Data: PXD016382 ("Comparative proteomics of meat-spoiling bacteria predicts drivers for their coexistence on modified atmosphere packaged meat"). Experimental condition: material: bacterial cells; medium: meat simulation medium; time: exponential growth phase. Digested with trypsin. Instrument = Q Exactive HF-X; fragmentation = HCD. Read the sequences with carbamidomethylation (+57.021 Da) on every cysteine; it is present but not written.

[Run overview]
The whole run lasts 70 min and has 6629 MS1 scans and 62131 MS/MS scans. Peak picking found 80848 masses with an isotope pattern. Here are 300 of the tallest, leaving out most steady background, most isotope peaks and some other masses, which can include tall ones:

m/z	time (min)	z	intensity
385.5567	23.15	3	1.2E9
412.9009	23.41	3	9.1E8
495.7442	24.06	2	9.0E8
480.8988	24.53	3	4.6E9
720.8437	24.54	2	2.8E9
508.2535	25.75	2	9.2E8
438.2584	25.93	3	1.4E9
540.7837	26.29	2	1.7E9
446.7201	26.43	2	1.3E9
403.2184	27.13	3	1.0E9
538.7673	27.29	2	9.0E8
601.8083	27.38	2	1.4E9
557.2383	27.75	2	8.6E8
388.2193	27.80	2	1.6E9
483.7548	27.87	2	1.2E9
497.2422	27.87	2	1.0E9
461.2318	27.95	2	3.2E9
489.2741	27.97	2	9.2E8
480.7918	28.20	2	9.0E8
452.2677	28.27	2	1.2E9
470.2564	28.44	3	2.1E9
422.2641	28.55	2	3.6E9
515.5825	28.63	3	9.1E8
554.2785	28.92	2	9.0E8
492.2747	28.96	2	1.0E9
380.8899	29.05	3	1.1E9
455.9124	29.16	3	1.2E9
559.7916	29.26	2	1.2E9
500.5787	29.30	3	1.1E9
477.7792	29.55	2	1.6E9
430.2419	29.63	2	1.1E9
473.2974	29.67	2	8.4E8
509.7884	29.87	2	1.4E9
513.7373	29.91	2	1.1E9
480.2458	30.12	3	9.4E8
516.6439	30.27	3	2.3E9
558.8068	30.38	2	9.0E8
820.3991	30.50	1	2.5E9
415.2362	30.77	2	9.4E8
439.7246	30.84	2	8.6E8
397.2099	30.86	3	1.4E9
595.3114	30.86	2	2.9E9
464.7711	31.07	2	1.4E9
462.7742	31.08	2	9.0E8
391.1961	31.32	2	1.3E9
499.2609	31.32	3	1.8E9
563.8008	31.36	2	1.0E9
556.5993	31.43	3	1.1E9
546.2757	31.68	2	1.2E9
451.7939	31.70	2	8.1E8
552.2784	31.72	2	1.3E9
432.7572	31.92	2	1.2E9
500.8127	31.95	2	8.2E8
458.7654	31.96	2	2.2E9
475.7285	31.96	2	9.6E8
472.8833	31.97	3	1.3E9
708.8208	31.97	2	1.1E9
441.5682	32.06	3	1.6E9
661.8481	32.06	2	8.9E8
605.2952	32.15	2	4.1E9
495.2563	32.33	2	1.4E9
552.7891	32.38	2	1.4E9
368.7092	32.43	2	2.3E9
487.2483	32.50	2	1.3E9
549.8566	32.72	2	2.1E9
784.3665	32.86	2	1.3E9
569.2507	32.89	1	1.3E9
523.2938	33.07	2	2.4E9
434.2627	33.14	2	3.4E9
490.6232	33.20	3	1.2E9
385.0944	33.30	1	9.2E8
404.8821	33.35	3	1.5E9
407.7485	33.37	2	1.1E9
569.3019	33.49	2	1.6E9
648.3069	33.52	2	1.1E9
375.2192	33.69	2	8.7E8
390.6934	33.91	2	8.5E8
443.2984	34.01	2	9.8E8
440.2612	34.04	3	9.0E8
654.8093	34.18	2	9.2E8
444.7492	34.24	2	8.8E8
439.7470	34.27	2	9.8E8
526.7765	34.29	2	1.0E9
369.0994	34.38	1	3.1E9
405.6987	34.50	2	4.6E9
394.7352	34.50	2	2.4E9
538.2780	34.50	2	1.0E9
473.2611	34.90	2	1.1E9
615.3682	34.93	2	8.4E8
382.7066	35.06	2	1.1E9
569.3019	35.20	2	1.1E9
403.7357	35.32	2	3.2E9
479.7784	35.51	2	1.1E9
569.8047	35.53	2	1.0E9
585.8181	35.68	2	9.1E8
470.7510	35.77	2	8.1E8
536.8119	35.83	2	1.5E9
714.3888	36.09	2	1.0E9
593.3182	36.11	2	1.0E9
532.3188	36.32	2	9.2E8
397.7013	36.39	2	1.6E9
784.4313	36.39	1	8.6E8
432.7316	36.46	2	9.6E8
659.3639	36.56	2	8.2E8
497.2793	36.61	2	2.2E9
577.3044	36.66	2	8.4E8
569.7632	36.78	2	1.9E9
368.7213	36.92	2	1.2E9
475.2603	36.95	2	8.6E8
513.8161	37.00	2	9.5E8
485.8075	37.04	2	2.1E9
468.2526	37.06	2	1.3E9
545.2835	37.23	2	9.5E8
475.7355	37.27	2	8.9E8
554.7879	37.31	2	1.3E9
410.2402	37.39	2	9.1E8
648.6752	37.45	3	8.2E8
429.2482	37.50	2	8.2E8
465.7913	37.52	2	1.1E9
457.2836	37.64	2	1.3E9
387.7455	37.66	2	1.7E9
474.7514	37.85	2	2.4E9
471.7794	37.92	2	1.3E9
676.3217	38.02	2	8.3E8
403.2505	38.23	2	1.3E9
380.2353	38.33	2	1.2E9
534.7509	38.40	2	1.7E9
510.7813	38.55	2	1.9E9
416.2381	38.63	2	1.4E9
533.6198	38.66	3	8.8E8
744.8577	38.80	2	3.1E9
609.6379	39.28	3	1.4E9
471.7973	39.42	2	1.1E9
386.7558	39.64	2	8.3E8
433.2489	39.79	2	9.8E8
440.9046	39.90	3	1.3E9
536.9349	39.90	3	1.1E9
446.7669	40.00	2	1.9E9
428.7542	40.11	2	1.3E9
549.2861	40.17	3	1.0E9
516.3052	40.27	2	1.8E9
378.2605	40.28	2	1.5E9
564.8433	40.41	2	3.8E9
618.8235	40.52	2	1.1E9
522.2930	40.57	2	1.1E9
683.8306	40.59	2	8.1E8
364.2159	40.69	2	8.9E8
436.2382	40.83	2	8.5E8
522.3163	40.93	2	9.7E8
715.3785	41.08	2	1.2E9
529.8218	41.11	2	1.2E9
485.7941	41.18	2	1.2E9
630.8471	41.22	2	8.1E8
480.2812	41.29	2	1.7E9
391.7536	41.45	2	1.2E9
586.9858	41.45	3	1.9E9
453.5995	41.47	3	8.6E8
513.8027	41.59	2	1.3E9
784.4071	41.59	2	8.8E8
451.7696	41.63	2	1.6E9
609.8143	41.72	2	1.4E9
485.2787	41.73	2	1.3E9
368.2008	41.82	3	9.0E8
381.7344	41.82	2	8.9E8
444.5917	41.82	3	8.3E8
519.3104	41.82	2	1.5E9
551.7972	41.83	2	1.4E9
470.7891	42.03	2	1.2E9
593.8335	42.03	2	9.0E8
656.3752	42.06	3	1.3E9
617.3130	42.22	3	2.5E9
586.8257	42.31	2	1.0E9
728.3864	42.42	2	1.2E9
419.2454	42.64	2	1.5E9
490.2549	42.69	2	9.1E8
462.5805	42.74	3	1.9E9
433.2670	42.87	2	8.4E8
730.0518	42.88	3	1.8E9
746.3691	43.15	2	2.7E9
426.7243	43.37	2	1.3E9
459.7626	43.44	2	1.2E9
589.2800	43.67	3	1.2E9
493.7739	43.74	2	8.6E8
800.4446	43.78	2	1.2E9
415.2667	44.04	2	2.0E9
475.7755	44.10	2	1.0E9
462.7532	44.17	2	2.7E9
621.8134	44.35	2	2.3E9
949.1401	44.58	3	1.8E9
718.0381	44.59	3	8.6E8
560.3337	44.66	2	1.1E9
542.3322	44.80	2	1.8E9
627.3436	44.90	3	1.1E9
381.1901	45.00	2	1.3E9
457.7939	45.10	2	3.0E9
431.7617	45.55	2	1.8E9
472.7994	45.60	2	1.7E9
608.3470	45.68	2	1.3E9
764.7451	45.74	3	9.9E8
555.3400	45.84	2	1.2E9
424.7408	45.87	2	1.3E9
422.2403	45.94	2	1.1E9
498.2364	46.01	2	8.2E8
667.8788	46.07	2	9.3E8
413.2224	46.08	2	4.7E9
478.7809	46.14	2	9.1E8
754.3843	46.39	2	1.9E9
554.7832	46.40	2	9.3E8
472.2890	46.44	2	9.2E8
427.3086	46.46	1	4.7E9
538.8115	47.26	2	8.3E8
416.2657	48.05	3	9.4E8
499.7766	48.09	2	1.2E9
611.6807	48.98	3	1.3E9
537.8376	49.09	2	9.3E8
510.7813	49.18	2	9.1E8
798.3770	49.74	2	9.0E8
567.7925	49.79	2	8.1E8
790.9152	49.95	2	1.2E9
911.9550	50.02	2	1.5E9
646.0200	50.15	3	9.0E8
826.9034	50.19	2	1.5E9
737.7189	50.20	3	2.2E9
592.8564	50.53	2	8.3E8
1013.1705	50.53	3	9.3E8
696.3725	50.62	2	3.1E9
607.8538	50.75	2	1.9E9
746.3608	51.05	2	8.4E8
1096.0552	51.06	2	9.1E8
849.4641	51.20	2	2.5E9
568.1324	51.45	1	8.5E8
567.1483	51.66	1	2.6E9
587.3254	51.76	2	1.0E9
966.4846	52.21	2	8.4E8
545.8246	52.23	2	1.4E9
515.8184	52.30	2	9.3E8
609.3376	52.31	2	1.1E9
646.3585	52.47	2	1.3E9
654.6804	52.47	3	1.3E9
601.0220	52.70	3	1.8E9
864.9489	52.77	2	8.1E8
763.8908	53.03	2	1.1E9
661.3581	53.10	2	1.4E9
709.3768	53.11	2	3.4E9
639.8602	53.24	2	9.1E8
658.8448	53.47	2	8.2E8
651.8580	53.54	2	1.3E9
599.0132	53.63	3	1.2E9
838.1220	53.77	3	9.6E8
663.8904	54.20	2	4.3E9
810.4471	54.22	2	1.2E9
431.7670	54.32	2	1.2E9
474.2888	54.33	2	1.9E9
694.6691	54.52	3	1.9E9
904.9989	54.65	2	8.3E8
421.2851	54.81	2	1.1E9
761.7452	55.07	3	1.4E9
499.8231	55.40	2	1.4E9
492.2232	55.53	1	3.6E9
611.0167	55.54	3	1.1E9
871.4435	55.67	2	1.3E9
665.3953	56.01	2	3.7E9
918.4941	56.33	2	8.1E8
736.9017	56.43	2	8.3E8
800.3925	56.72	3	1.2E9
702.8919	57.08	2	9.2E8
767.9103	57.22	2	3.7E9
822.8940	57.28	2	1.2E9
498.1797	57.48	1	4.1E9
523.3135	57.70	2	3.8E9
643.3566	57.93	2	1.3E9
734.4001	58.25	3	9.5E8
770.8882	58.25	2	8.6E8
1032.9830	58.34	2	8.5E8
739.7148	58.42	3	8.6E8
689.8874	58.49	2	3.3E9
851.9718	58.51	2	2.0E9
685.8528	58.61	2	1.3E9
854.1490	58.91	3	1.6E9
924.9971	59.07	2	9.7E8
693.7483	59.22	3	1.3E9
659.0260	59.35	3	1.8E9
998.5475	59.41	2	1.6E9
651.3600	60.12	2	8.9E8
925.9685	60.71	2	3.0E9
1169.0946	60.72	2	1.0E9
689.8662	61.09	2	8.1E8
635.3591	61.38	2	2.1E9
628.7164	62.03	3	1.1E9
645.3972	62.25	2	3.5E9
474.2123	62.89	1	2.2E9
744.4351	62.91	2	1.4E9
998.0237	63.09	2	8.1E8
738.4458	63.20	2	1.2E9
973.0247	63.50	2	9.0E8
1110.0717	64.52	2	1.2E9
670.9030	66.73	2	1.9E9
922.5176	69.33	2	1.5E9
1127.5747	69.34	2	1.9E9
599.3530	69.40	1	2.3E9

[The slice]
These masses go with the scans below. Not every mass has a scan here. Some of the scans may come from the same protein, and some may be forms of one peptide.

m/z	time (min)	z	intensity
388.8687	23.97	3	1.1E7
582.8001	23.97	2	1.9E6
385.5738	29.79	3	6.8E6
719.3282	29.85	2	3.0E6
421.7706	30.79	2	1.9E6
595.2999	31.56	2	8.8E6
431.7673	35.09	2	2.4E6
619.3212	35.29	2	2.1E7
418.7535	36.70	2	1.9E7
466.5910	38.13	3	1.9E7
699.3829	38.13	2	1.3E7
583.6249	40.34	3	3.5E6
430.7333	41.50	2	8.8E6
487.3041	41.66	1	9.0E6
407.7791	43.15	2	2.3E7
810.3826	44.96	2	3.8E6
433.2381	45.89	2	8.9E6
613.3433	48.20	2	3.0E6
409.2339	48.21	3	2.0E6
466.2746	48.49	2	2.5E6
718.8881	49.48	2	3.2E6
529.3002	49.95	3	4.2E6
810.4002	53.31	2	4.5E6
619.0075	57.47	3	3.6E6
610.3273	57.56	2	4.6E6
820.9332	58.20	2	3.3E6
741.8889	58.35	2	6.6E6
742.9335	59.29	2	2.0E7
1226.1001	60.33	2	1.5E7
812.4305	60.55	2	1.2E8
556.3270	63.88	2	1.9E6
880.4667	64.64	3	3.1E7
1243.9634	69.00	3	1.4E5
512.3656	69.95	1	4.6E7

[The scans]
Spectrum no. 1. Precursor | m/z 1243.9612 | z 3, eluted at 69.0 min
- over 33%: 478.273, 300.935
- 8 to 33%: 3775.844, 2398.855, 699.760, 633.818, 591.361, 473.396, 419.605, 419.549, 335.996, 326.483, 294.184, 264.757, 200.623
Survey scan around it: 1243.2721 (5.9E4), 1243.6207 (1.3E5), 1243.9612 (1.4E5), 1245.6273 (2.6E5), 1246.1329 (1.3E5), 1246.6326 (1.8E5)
Assignments: 294.184: y2; 478.273: y4; 591.361: y5
Best candidate: QPQVGDTIADQIAEQLELTSDDPTQWDAAIPSFK selected as M+2
How sure: 0.55
Lower-ranked matches: nothing close

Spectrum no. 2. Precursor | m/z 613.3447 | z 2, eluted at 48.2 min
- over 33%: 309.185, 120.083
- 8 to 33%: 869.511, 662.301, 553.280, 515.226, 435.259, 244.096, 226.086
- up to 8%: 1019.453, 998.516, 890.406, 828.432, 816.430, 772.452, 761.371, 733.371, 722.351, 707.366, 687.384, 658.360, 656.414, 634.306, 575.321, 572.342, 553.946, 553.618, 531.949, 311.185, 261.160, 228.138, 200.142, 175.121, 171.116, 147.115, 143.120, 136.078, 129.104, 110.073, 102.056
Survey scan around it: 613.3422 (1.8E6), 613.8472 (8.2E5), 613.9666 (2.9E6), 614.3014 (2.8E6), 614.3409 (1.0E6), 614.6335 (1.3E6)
Assignments: 175.121: y1; 572.342: y4; 772.452: y6; 869.511: y7; 435.259: y7²⁺; 244.096: b2; 226.086: b2-H2O; 102.056: a1; 110.073: immonium H; 120.083: immonium F
Best candidate: ENIPSLHFIR
How sure: 0.90
Lower-ranked matches: nothing close
Apparently also in the isolation window: REDNFVEEVM[Oxidation]SQVNK, charge 3, m/z 613.97; its peaks: 147.115: y1; 261.160: y2; 515.226: b4; 575.321: y5; 662.301: b5; 761.371: b6; 1019.453: b8

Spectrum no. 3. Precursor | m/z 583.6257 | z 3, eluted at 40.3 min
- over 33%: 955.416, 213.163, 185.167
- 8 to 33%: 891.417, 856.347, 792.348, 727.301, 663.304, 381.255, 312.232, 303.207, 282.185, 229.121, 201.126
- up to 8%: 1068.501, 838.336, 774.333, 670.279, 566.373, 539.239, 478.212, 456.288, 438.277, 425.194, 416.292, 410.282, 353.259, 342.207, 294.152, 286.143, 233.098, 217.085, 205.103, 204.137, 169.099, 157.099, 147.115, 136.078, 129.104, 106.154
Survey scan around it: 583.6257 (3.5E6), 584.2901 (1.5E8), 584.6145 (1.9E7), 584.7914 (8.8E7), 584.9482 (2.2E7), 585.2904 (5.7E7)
Assignments: no ion series assigned
Best candidate: no confident match

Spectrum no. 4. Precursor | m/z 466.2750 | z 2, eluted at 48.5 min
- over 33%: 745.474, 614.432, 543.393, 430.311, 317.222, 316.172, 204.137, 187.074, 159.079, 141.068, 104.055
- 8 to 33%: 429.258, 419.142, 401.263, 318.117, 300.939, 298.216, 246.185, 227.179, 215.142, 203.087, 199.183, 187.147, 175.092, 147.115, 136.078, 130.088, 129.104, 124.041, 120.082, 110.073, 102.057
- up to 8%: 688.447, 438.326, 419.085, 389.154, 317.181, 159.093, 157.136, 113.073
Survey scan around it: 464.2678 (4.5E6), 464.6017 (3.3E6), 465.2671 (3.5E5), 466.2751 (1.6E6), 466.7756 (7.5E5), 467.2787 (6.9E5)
Assignments: 147.115: y1; 204.137: y2; 317.222: y3; 430.311: y4; 543.393: y5; 614.432: y6; 745.474: y7; 187.074: b2; 318.117: b3; 389.154: b4; 129.104: y1-H2O; 130.088: y1-NH3; 159.079: a2; 175.092: MA-CO internal; 199.183: LI-CO internal; 203.087: MA internal; 227.179: LI internal; 298.216: ALI internal; 316.172: MAL internal; 429.258: MALI internal; 102.057: immonium E; 104.055: immonium M
Best candidate: GEMALIIGK
How sure: 0.99
Lower-ranked matches: nothing close

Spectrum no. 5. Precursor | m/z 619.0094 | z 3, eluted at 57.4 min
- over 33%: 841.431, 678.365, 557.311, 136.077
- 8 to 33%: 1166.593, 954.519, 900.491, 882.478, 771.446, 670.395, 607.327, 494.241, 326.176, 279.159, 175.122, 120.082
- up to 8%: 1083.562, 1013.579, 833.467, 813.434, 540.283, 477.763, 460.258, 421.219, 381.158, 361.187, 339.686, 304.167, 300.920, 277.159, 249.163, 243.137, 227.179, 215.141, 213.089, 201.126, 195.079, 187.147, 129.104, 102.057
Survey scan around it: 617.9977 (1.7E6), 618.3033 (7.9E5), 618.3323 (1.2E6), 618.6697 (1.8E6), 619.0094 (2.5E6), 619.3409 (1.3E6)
Assignments: 175.122: y1; 304.167: y2; 361.187: y3; 460.258: y4; 557.311: y5; 279.159: y5²⁺; 670.395: y6; 771.446: y7; 900.491: y8; 1013.579: y9; 381.158: b3; 494.241: b4; 607.327: b5; 678.365: b6; 339.686: b6²⁺; 841.431: b7; 421.219: b7²⁺; 954.519: b8; 477.763: b8²⁺; 1083.562: b9; 540.283: y5-NH3; 882.478: y8-H2O; 1166.593: b10-H2O; 813.434: a7; 187.147: TL-CO internal; 215.141: TL internal; 227.179: IL internal; 243.137: IE internal; 249.163: YI-CO internal; 277.159: YI internal; 102.057: immonium E; 136.077: immonium Y
Best candidate: HDQILAYIETLPVGER selected as M+1
How sure: 0.99
Lower-ranked matches: nothing close

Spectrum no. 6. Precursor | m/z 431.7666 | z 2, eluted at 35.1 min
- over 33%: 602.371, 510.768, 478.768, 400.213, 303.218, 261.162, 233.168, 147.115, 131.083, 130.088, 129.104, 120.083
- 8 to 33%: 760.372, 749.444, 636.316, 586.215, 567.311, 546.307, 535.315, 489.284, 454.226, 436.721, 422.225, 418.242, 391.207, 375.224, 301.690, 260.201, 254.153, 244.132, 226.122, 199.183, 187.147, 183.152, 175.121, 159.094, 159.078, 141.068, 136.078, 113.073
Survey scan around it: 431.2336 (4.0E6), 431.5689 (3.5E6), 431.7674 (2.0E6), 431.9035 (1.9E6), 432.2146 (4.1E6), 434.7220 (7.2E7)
Assignments: 175.121: y1; 303.218: y2; 418.242: y3; 489.284: y4; 602.371: y5; 301.690: y5²⁺; 749.444: y6; 375.224: y6²⁺; 261.162: b2; 233.168: a2; 120.083: immonium F
Best candidate: LFLADKR
How sure: 0.95
Lower-ranked matches: nothing close

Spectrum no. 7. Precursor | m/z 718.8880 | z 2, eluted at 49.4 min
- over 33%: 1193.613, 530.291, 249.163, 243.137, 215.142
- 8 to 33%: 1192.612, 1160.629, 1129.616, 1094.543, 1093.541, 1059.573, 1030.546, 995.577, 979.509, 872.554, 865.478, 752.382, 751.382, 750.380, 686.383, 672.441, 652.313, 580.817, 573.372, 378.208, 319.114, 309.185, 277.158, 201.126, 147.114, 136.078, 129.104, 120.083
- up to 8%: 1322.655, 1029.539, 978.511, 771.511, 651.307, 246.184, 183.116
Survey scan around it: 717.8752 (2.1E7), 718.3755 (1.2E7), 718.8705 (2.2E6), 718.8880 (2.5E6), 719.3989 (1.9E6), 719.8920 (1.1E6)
Assignments: 1059.573: y10; 530.291: y10²⁺; 1160.629: y11; 580.817: y11²⁺; 277.158: b2; 378.208: b3; 995.577: y10-CH4SO; 249.163: a2; 136.078: immonium Y
Best candidate: YITPGSLM[Oxidation]IVGNR
How sure: 0.60
Lower-ranked matches: nothing close

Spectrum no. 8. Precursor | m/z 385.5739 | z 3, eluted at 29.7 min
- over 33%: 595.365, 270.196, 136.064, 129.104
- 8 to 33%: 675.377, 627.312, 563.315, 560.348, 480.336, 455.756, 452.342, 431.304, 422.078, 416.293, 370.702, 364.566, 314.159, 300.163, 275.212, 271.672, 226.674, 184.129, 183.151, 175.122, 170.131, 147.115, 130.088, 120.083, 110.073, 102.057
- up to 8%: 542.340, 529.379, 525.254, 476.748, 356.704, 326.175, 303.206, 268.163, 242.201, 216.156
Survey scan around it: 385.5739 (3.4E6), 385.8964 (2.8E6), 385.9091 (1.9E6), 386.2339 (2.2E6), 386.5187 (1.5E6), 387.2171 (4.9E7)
Assignments: 147.115: y1; 275.212: y2; 431.304: y4; 216.156: y4²⁺; 560.348: y5; 675.377: y6; 270.196: b2; 184.129: b3²⁺; 480.336: b4; 595.365: b5; 129.104: y1-H2O; 130.088: y1-NH3; 542.340: y5-H2O; 271.672: y5-H2O²⁺; 175.122: b3-H2O²⁺; 242.201: a2; 452.342: a4; 326.175: PID internal; 102.057: immonium E
Best candidate: RLPIDEGVKK
How sure: 0.99
Lower-ranked matches: nothing close
Apparently also in the isolation window: RVM[Oxidation]SHLLGVK, charge 3, m/z 385.90; its peaks: 303.206: y3; 416.293: y4; 529.379: y5; 627.312: b5

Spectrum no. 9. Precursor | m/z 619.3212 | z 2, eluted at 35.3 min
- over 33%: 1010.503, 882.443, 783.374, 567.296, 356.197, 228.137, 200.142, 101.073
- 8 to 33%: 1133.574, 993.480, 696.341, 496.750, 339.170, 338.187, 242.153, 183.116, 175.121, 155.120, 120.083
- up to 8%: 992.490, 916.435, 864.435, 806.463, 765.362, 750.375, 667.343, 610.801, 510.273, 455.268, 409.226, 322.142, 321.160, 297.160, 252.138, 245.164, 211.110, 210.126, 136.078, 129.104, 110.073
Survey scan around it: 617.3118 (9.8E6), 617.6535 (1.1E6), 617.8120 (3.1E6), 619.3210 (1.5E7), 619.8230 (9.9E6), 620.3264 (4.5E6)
Assignments: 175.121: y1; 338.187: y2; 409.226: y3; 510.273: y4; 567.296: y5; 696.341: y6; 783.374: y7; 882.443: y8; 1010.503: y9; 228.137: b2; 356.197: b3; 455.268: b4; 321.160: y2-NH3; 765.362: y7-H2O; 864.435: y8-H2O; 992.490: y9-H2O; 993.480: y9-NH3; 496.750: y9-H2O²⁺; 210.126: b2-H2O; 211.110: b2-NH3; 339.170: b3-NH3; 200.142: a2; 610.801: p-NH3²⁺; 242.153: LQ internal; 101.073: immonium Q; 136.078: immonium Y
Best candidate: NLQVSEGTAYR
How sure: 0.99
Lower-ranked matches: nothing close

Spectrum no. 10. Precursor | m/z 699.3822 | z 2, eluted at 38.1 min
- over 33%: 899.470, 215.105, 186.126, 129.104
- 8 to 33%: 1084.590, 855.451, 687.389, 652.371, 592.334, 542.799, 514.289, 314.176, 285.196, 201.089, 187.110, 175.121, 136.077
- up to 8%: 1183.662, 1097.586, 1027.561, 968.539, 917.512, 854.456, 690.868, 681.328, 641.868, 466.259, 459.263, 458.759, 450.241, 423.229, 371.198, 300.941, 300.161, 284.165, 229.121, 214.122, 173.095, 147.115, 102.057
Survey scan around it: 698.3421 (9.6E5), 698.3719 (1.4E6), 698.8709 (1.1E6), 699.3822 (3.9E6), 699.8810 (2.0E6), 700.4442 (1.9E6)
Assignments: 175.121: y1; 687.389: y6; 899.470: y8; 450.241: y8²⁺; 1027.561: y9; 514.289: y9²⁺; 1084.590: y10; 542.799: y10²⁺; 1183.662: y11; 592.334: y11²⁺; 641.868: y12²⁺; 215.105: b2; 314.176: b3; 371.198: b4; 187.110: a2; 690.868: p-NH3²⁺; 186.126: GK internal; 229.121: ID internal; 285.196: VGK internal
Best candidate: DVVGKPDNLGIDR
How sure: 0.99
Lower-ranked matches: nothing close

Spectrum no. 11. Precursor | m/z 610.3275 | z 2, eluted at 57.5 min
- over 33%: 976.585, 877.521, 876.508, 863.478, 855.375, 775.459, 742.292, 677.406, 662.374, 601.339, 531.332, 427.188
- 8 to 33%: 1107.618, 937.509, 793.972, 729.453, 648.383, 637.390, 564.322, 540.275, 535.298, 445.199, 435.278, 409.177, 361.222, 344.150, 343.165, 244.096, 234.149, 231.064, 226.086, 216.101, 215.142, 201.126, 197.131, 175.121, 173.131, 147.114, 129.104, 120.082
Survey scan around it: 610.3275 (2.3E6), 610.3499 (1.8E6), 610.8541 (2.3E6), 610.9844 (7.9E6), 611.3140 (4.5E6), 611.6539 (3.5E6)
Assignments: 175.121: y1; 361.222: y3; 531.332: y5; 662.374: y6; 775.459: y7; 876.508: y8; 231.064: b2; 344.150: b3; 445.199: b4; 427.188: b4-H2O; 540.275: b5-H2O; 197.131: LT-H2O internal; 215.142: LT internal
Best candidate: DDLTLMGIVSR
How sure: 0.99
Lower-ranked matches: nothing close
Apparently also in the isolation window: ETHMNELISQLGMLSK, charge 3, m/z 610.99; its peaks: 147.114: y1; 234.149: y2; 535.298: y5; 648.383: y6; 742.292: b6; 855.375: b7; 863.478: y8

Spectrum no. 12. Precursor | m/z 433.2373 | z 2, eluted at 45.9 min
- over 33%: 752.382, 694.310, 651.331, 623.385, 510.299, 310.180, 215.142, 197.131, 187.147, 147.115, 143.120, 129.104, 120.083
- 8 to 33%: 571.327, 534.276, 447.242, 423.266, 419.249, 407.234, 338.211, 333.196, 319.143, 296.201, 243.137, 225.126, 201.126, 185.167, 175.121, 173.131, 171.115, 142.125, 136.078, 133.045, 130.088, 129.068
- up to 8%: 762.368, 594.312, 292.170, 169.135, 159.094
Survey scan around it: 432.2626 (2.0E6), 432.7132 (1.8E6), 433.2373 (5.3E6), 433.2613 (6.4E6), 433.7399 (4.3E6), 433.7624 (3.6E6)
Assignments: 147.115: y1; 333.196: y2; 447.242: y3; 594.312: y4; 651.331: y5; 752.382: y6; 215.142: b2; 129.104: y1-H2O; 130.088: y1-NH3; 197.131: b2-H2O; 187.147: a2; 319.143: GFN internal; 120.083: immonium F; 159.094: immonium W
Best candidate: ITGFNWK
How sure: 0.99
Lower-ranked matches: nothing close

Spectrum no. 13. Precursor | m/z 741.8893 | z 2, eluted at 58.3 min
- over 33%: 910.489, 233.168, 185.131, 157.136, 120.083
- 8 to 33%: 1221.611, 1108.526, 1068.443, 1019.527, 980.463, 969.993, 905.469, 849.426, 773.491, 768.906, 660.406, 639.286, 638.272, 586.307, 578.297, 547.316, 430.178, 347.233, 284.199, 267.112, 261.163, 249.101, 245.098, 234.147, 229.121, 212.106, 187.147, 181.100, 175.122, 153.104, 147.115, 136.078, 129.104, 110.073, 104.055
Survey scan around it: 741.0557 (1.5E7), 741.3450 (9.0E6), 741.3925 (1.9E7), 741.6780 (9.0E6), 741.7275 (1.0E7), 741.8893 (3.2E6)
Assignments: 175.122: y1; 849.426: y7; 980.463: y8; 1108.526: y10; 1221.611: y11; 261.163: b2; 233.168: a2; 284.199: IIG internal; 104.055: immonium M; 120.083: immonium F
Best candidate: FIIGAMTEEAMLR selected as M+1
How sure: 0.85
Lower-ranked matches: nothing close

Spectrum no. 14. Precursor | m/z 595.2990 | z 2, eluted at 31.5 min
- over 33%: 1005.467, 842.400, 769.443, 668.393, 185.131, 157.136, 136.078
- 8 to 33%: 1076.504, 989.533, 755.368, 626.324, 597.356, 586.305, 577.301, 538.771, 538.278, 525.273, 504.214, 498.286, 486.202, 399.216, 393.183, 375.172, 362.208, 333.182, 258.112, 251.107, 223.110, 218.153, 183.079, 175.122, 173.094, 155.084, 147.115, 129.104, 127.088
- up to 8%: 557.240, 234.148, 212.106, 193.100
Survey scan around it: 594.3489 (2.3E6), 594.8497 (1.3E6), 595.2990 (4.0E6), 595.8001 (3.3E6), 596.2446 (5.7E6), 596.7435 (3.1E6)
Assignments: 147.115: y1; 234.148: y2; 362.208: y3; 525.273: y4; 626.324: y5; 755.368: y6; 842.400: y7; 1005.467: y8; 1076.504: y9; 185.131: b2; 129.104: y1-H2O; 157.136: a2; 223.110: YS-CO internal; 251.107: YS internal; 375.172: TYQ-H2O internal; 393.183: TYQ internal; 136.078: immonium Y
Best candidate: IAYSETYQSK
How sure: 0.99
Lower-ranked matches: nothing close
Apparently also in the isolation window: EAGYTAVVSHR, charge 2, m/z 595.31; its peaks: 175.122: y1; 258.112: b3; 399.216: y3; 498.286: y4; 597.356: y5; 668.393: y6; 769.443: y7; 989.533: y9

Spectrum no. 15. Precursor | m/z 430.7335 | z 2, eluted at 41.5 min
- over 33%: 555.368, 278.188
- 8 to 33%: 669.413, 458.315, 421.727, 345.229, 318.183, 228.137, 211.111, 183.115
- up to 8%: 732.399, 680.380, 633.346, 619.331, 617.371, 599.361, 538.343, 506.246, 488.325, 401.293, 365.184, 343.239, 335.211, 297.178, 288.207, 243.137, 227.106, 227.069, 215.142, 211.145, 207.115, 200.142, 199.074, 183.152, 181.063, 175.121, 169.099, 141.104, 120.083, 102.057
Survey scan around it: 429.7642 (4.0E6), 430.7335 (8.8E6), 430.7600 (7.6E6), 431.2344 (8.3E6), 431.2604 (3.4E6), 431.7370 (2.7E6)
Assignments: 288.207: y2; 401.293: y3; 488.325: y4; 617.371: y5; 732.399: y6; 365.184: b6²⁺; 599.361: y5-H2O; 227.069: b2-NH3; 421.727: p-H2O²⁺; 102.057: immonium E
Best candidate: QDESLRL
How sure: 0.90
Lower-ranked matches: nothing close

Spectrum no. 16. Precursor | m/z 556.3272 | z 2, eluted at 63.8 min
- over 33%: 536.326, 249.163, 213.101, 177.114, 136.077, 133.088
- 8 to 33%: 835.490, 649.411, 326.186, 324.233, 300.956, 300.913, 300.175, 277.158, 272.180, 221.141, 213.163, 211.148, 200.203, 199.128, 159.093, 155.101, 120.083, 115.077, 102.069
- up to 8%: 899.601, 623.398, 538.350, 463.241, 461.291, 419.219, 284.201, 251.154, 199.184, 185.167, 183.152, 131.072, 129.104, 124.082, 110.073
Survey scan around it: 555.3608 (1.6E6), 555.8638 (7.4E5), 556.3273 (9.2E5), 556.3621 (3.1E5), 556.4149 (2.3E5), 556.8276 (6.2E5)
Assignments: 213.101: y2; 326.186: y3; 536.326: y5; 649.411: y6; 835.490: y7; 277.158: b2; 463.241: b3; 249.163: a2; 183.152: LP-CO internal; 211.148: LP internal; 251.154: LH internal; 272.180: IW-CO internal; 300.175: IW internal; 324.233: LPI internal; 461.291: PILH internal; 110.073: immonium H; 136.077: immonium Y; 159.093: immonium W
Best candidate: YIWLPILHG
How sure: 0.99
Lower-ranked matches: nothing close

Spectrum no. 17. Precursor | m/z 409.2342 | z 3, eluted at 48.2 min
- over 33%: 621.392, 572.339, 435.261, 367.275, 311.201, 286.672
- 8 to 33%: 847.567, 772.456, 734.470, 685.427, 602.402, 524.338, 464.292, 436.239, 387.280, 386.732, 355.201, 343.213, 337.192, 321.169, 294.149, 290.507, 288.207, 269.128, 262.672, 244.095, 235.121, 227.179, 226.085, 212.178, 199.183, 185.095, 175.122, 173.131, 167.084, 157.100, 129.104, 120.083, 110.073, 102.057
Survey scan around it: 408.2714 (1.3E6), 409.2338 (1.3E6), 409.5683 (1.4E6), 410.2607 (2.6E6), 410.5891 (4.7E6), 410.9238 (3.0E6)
The same neutral mass as scan 2, in a different charge state and at about the same time. Shared peaks include that scan's b2, y1, y4, y6 and y7²⁺.
Assignments: 175.122: y1; 288.207: y2; 572.339: y4; 286.672: y4²⁺; 685.427: y5; 343.213: y5²⁺; 772.456: y6; 386.732: y6²⁺; 435.261: y7²⁺; 290.507: y7³⁺; 244.095: b2; 226.085: b2-H2O; 102.057: a1; 157.100: PS-CO internal; 167.084: PS-H2O internal; 185.095: PS internal; 110.073: immonium H; 120.083: immonium F
Best candidate: ENIPSLHFIR
How sure: 0.99
Lower-ranked matches: nothing close

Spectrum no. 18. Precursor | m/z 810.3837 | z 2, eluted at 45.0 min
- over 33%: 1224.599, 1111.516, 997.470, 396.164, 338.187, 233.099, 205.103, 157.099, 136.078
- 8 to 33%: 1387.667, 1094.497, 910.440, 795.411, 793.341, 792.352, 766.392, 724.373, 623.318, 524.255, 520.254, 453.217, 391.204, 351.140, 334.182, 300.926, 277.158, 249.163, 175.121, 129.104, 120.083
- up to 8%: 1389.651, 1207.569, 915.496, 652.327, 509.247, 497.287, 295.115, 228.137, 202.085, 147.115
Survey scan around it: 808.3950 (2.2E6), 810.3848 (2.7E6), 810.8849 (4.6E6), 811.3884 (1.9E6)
Assignments: 175.121: y1; 338.187: y2; 453.217: y3; 524.255: y4; 623.318: y5; 724.373: y6; 795.411: y7; 910.440: y8; 997.470: y9; 1111.516: y10; 1224.599: y11; 1387.667: y12; 233.099: b2; 396.164: b3; 509.247: b4; 1094.497: y10-NH3; 1207.569: y11-NH3; 205.103: a2; 202.085: NS internal; 228.137: LN internal; 249.163: YL-CO internal; 277.158: YL internal; 295.115: MY internal; 391.204: YLN internal; 136.078: immonium Y
Best candidate: TMYLNSDATVADYR
How sure: 0.99
Lower-ranked matches: nothing close

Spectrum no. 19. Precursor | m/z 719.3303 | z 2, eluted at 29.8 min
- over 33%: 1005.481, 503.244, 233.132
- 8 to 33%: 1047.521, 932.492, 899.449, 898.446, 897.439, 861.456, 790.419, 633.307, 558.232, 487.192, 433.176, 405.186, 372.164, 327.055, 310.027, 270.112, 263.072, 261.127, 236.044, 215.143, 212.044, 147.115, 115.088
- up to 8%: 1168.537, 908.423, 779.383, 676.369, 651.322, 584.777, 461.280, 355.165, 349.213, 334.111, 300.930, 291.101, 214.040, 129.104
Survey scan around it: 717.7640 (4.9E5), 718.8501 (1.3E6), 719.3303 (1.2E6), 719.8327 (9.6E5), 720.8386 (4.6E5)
Assignments: 147.115: y1; 349.213: y3; 651.322: y6; 779.383: y7; 908.423: y8; 1005.481: y9; 503.244: y9²⁺; 1168.537: y10; 584.777: y10²⁺; 633.307: y11²⁺; 270.112: b3; 433.176: b4; 129.104: y1-H2O; 355.165: PEQ internal
Best candidate: GDPYPEQCAATTK
How sure: 0.99
Lower-ranked matches: nothing close
Apparently also in the isolation window: EIM[Oxidation]DAANNTGSAVK, charge 2, m/z 718.85; its peaks: 461.280: y5; 676.369: y7; 790.419: y8; 861.456: y9; 932.492: y10; 1047.521: y11

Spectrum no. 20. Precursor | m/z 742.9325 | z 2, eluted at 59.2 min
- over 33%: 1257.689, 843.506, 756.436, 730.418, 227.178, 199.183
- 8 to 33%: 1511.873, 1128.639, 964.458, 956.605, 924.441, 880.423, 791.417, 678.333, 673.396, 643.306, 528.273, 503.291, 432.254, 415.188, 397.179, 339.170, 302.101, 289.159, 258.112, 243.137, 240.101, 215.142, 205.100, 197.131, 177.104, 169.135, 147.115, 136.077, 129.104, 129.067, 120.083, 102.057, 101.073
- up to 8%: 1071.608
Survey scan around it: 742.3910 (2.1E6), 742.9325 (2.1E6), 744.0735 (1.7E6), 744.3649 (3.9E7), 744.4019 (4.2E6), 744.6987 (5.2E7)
Assignments: 147.115: y1; 432.254: y4; 503.291: y5; 673.396: y7; 730.418: y8; 843.506: y9; 1128.639: y12; 1257.689: y13; 227.178: b2; 528.273: b5; 129.104: y1-H2O; 199.183: a2; 101.073: AG-CO internal; 129.067: AG internal; 215.142: IE-CO internal; 243.137: IE internal; 302.101: EGD internal; 415.188: IEGD internal; 102.057: immonium E
Best candidate: IIEGDILGGIAGLDK selected as M+1
How sure: 0.99
Lower-ranked matches: nothing close

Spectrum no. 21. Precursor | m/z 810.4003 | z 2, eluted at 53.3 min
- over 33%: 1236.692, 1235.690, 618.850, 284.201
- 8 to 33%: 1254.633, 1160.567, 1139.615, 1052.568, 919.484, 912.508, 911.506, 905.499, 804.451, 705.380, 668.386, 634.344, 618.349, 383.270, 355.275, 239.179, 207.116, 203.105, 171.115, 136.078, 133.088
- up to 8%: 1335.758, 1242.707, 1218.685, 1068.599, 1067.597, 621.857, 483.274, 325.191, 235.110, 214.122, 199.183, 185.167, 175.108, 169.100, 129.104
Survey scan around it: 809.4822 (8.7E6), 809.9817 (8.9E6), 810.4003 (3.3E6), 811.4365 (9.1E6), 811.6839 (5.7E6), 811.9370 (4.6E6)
Assignments: 634.344: y5; 705.380: y6; 804.451: y7; 905.499: y8; 1052.568: y9; 1254.633: y11; 203.105: b2; 175.108: a2; 136.078: immonium Y
Best candidate: TTYDSFTVATMINR
How sure: 0.99
Lower-ranked matches: nothing close
Apparently also in the isolation window: VAIVPAGVSELVAAGHK, charge 2, m/z 809.48; its peaks: 171.115: b2; 284.201: b3; 383.270: b4; 483.274: y5; 911.506: y9; 1067.597: y11; 1235.690: y13

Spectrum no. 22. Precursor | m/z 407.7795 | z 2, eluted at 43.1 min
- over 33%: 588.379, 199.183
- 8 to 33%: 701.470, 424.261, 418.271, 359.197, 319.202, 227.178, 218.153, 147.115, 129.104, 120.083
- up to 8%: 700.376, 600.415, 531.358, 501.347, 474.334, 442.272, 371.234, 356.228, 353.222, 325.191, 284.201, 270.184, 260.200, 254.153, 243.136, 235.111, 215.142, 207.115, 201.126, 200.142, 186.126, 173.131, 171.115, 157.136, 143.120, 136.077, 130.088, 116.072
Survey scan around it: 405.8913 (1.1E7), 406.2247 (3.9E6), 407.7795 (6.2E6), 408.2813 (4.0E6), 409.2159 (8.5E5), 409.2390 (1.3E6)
Assignments: 147.115: y1; 218.153: y2; 319.202: y3; 418.271: y4; 531.358: y5; 588.379: y6; 701.470: y7; 227.178: b2; 284.201: b3; 129.104: y1-H2O; 130.088: y1-NH3; 200.142: y2-H2O; 201.126: y2-NH3; 199.183: a2; 143.120: IG-CO internal; 171.115: IG internal; 270.184: GIV internal; 371.234: GIVT internal
Best candidate: LIGIVTAK
How sure: 0.95
Lower-ranked matches: nothing close

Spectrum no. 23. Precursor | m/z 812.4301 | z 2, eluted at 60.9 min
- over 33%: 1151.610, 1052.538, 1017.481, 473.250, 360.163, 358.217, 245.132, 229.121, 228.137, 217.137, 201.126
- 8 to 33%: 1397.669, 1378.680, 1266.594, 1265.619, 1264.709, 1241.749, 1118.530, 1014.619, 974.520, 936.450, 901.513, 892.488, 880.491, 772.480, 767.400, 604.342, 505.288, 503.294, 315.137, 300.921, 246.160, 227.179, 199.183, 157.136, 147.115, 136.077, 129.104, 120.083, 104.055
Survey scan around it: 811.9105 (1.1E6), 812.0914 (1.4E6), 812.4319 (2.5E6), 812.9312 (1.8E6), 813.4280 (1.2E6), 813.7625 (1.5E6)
Assignments: 147.115: y1; 503.294: y4; 604.342: y5; 767.400: y6; 880.491: y7; 1052.538: y9; 1151.610: y10; 1264.709: y11; 229.121: b2; 360.163: b3; 473.250: b4; 129.104: y1-H2O; 201.126: a2; 228.137: NL internal; 104.055: immonium M; 136.077: immonium Y
Best candidate: DIMLVGDIYTNLEK
How sure: 0.99
Lower-ranked matches: nothing close

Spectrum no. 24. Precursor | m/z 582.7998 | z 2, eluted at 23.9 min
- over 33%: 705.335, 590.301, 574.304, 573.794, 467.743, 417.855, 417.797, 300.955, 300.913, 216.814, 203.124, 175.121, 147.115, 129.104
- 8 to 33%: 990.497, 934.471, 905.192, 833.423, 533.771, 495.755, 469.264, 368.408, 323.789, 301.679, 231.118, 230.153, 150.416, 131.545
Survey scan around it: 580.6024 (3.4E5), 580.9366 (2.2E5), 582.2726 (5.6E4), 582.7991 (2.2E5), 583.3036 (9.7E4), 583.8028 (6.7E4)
Assignments: 147.115: y1; 590.301: y5; 705.335: y6; 833.423: y7; 934.471: y8; 467.743: y8²⁺; 231.118: b2; 129.104: y1-H2O; 203.124: a2; 573.794: p-H2O²⁺
Best candidate: VMTKDPSCVK
How sure: 0.99
Lower-ranked matches: nothing close

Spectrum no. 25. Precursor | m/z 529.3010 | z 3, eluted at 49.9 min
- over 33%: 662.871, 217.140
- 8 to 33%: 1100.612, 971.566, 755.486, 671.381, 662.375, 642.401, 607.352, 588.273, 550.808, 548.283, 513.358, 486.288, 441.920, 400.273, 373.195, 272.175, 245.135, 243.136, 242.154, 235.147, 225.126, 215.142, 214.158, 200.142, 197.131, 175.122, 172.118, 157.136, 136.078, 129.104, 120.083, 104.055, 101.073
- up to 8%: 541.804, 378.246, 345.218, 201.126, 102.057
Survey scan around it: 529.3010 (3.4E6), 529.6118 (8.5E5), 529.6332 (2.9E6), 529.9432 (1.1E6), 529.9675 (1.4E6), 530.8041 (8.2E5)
Assignments: 175.122: y1; 272.175: y2; 400.273: y3; 513.358: y4; 642.401: y5; 755.486: y6; 378.246: y6²⁺; 971.566: y8; 486.288: y8²⁺; 1100.612: y9; 550.808: y9²⁺; 607.352: y10²⁺; 671.381: y11²⁺; 245.135: b2; 373.195: b3; 541.804: y9-H2O²⁺; 662.375: y11-H2O²⁺; 662.871: y11-NH3²⁺; 217.140: a2; 214.158: IQ-CO internal; 215.142: LE-CO internal; 225.126: LE-H2O internal; 242.154: IQ internal; 243.136: LE internal; 101.073: immonium Q; 102.057: immonium E; 104.055: immonium M
Best candidate: MIQLESELEIKPR
How sure: 0.99
Lower-ranked matches: nothing close

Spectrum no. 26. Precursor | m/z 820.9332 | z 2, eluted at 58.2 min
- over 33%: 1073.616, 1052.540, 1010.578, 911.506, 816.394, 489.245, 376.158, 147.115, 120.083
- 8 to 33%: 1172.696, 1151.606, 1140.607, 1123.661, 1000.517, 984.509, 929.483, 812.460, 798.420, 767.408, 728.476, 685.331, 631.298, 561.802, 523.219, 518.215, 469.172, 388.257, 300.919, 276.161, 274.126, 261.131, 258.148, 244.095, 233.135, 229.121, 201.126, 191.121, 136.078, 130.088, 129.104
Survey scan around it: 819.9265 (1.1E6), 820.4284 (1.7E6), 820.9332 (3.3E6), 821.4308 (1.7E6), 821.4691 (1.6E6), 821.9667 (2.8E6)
Assignments: 147.115: y1; 276.161: y2; 767.408: y6; 1052.540: y9; 1151.606: y10; 229.121: b2; 376.158: b3; 489.245: b4; 129.104: y1-H2O; 130.088: y1-NH3; 258.148: y2-H2O; 201.126: a2; 136.078: immonium Y
Best candidate: DIM[Oxidation]LVGDIYTNLEK selected as M+1
How sure: 0.90
Lower-ranked matches: nothing close

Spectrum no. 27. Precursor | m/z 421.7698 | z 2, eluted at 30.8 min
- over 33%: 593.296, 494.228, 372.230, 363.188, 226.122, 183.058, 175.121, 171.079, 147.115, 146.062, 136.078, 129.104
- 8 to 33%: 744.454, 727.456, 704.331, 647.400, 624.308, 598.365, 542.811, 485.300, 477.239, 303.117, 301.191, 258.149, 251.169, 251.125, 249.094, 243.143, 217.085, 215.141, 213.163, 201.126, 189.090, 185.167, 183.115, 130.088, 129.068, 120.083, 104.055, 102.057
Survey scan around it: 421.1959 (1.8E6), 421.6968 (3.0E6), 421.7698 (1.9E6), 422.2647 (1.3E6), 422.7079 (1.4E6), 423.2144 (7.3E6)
Assignments: 175.121: y1; 251.169: y4²⁺; 372.230: y6²⁺; 213.163: b2; 185.167: a2
Best candidate: VLEIGRR
How sure: 0.90
Lower-ranked matches: nothing close

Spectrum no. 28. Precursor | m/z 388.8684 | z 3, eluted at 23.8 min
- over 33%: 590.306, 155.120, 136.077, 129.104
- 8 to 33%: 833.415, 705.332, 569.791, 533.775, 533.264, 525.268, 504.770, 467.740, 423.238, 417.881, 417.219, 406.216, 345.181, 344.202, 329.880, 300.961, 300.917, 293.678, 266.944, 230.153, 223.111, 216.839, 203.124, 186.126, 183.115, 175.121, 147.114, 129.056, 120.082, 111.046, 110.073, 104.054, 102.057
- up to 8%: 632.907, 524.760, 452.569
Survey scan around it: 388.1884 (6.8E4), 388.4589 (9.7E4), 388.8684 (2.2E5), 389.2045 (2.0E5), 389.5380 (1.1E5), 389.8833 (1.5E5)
The same neutral mass as scan 24, at another charge and at about the same time. The peaks in common include that scan's y1, y5, y6, y7 and y8²⁺.
Assignments: 147.114: y1; 406.216: y3; 590.306: y5; 705.332: y6; 833.415: y7; 417.219: y7²⁺; 467.740: y8²⁺; 533.264: y9²⁺; 129.104: y1-H2O; 524.760: y9-NH3²⁺; 203.124: a2; 345.181: TKD internal; 104.054: immonium M
Best candidate: VMTKDPSCVK
How sure: 0.99
Lower-ranked matches: nothing close

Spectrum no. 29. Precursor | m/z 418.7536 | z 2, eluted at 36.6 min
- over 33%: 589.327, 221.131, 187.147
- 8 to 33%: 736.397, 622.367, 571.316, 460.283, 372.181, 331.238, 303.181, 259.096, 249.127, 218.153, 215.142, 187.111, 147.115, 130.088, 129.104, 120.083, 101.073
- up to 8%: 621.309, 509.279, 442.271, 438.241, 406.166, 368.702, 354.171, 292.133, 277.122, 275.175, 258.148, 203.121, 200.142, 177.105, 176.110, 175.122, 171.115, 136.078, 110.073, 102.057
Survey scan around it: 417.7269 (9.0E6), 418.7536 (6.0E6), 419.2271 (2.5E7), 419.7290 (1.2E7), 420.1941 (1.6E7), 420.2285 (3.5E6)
Assignments: 147.115: y1; 275.175: y2; 438.241: y3; 509.279: y4; 622.367: y5; 215.142: b2; 129.104: y1-H2O; 130.088: y1-NH3; 258.148: y2-NH3; 187.147: a2; 101.073: immonium Q; 136.078: immonium Y
Best candidate: TLLAYQK
How sure: 0.99
Lower-ranked matches: nothing close
Apparently also in the isolation window: TFEELAK, charge 2, m/z 419.23; its peaks: 218.153: y2; 249.127: b2; 331.238: y3; 460.283: y4; 589.327: y5; 736.397: y6

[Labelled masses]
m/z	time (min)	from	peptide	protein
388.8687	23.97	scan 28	VMTKDPSCVK	DRTGG domain-containing protein (A0AAW9JXN8)
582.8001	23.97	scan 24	VMTKDPSCVK	DRTGG domain-containing protein (A0AAW9JXN8)
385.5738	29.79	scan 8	RLPIDEGVKK	hemH
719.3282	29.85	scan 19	GDPYPEQCAATTK	hemH
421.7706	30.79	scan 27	VLEIGRR	DRTGG domain-containing protein (A0AAW9JXN8)
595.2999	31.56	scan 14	IAYSETYQSK	hemH
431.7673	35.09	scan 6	LFLADKR	hemH
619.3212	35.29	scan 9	NLQVSEGTAYR	DRTGG domain-containing protein (A0AAW9JXN8)
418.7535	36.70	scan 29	TLLAYQK	DRTGG domain-containing protein (A0AAW9JXN8)
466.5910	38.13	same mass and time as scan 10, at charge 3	DVVGKPDNLGIDR	DRTGG domain-containing protein (A0AAW9JXN8)
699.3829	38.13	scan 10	DVVGKPDNLGIDR	DRTGG domain-containing protein (A0AAW9JXN8)
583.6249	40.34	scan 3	unlabelled	-
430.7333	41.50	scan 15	QDESLRL	Cation:proton antiporter (A0AAW9JM61)
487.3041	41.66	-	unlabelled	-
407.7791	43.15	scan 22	LIGIVTAK	DRTGG domain-containing protein (A0AAW9JXN8)
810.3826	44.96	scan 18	TMYLNSDATVADYR	DRTGG domain-containing protein (A0AAW9JXN8)
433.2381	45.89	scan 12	ITGFNWK	Cation:proton antiporter (A0AAW9JM61)
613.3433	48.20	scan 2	ENIPSLHFIR	hemH
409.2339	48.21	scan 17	ENIPSLHFIR	hemH
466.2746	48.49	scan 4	GEMALIIGK	Cation:proton antiporter (A0AAW9JM61)
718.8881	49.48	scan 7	YITPGSLM[Oxidation]IVGNR (uncertain)	DRTGG domain-containing protein (A0AAW9JXN8), if the peptide is right
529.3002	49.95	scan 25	MIQLESELEIKPR	DRTGG domain-containing protein (A0AAW9JXN8)
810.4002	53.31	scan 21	TTYDSFTVATMINR	DRTGG domain-containing protein (A0AAW9JXN8)
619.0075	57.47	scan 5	HDQILAYIETLPVGER selected as M+1	DRTGG domain-containing protein (A0AAW9JXN8)
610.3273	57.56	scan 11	DDLTLMGIVSR	DRTGG domain-containing protein (A0AAW9JXN8)
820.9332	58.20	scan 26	DIM[Oxidation]LVGDIYTNLEK selected as M+1	DRTGG domain-containing protein (A0AAW9JXN8)
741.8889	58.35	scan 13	FIIGAMTEEAMLR selected as M+1	DRTGG domain-containing protein (A0AAW9JXN8)
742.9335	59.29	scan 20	IIEGDILGGIAGLDK selected as M+1	DRTGG domain-containing protein (A0AAW9JXN8)
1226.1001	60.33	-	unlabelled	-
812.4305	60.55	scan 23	DIMLVGDIYTNLEK	DRTGG domain-containing protein (A0AAW9JXN8)
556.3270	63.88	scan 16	YIWLPILHG	hemH
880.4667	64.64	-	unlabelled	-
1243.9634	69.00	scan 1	QPQVGDTIADQIAEQLELTSDDPTQWDAAIPSFK selected as M+2 (uncertain)	DRTGG domain-containing protein (A0AAW9JXN8), if the peptide is right
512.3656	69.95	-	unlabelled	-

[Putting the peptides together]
- Scans 2, 6, 8, 14, 16, 17 and 19: 6 peptides of Coproporphyrin III ferrochelatase (hemH, A0AAW9JRX7). These scans cover residues 29-35, 42-50, 150-159, 202-214, 224-233 and 250-259 of its 317 residues.
- Scans 4, 12 and 15: 3 peptides of Cation:proton antiporter (RAK27_02245, A0AAW9JM61). These scans cover residues 315-321, 334-342 and 380-386 of its 386 residues.
- Scans 5, 9, 10, 11, 13, 18, 20, 21, 22, 23, 24, 25, 26, 27, 28 and 29: 14 peptides of DRTGG domain-containing protein (RAK27_06340, A0AAW9JXN8). These scans cover residues 5-20, 29-39, 80-94, 99-111, 164-177, 187-214, 234-264, 289-299, 375-381 and 396-415 of its 443 residues. Scans 1 and 7 may belong here too.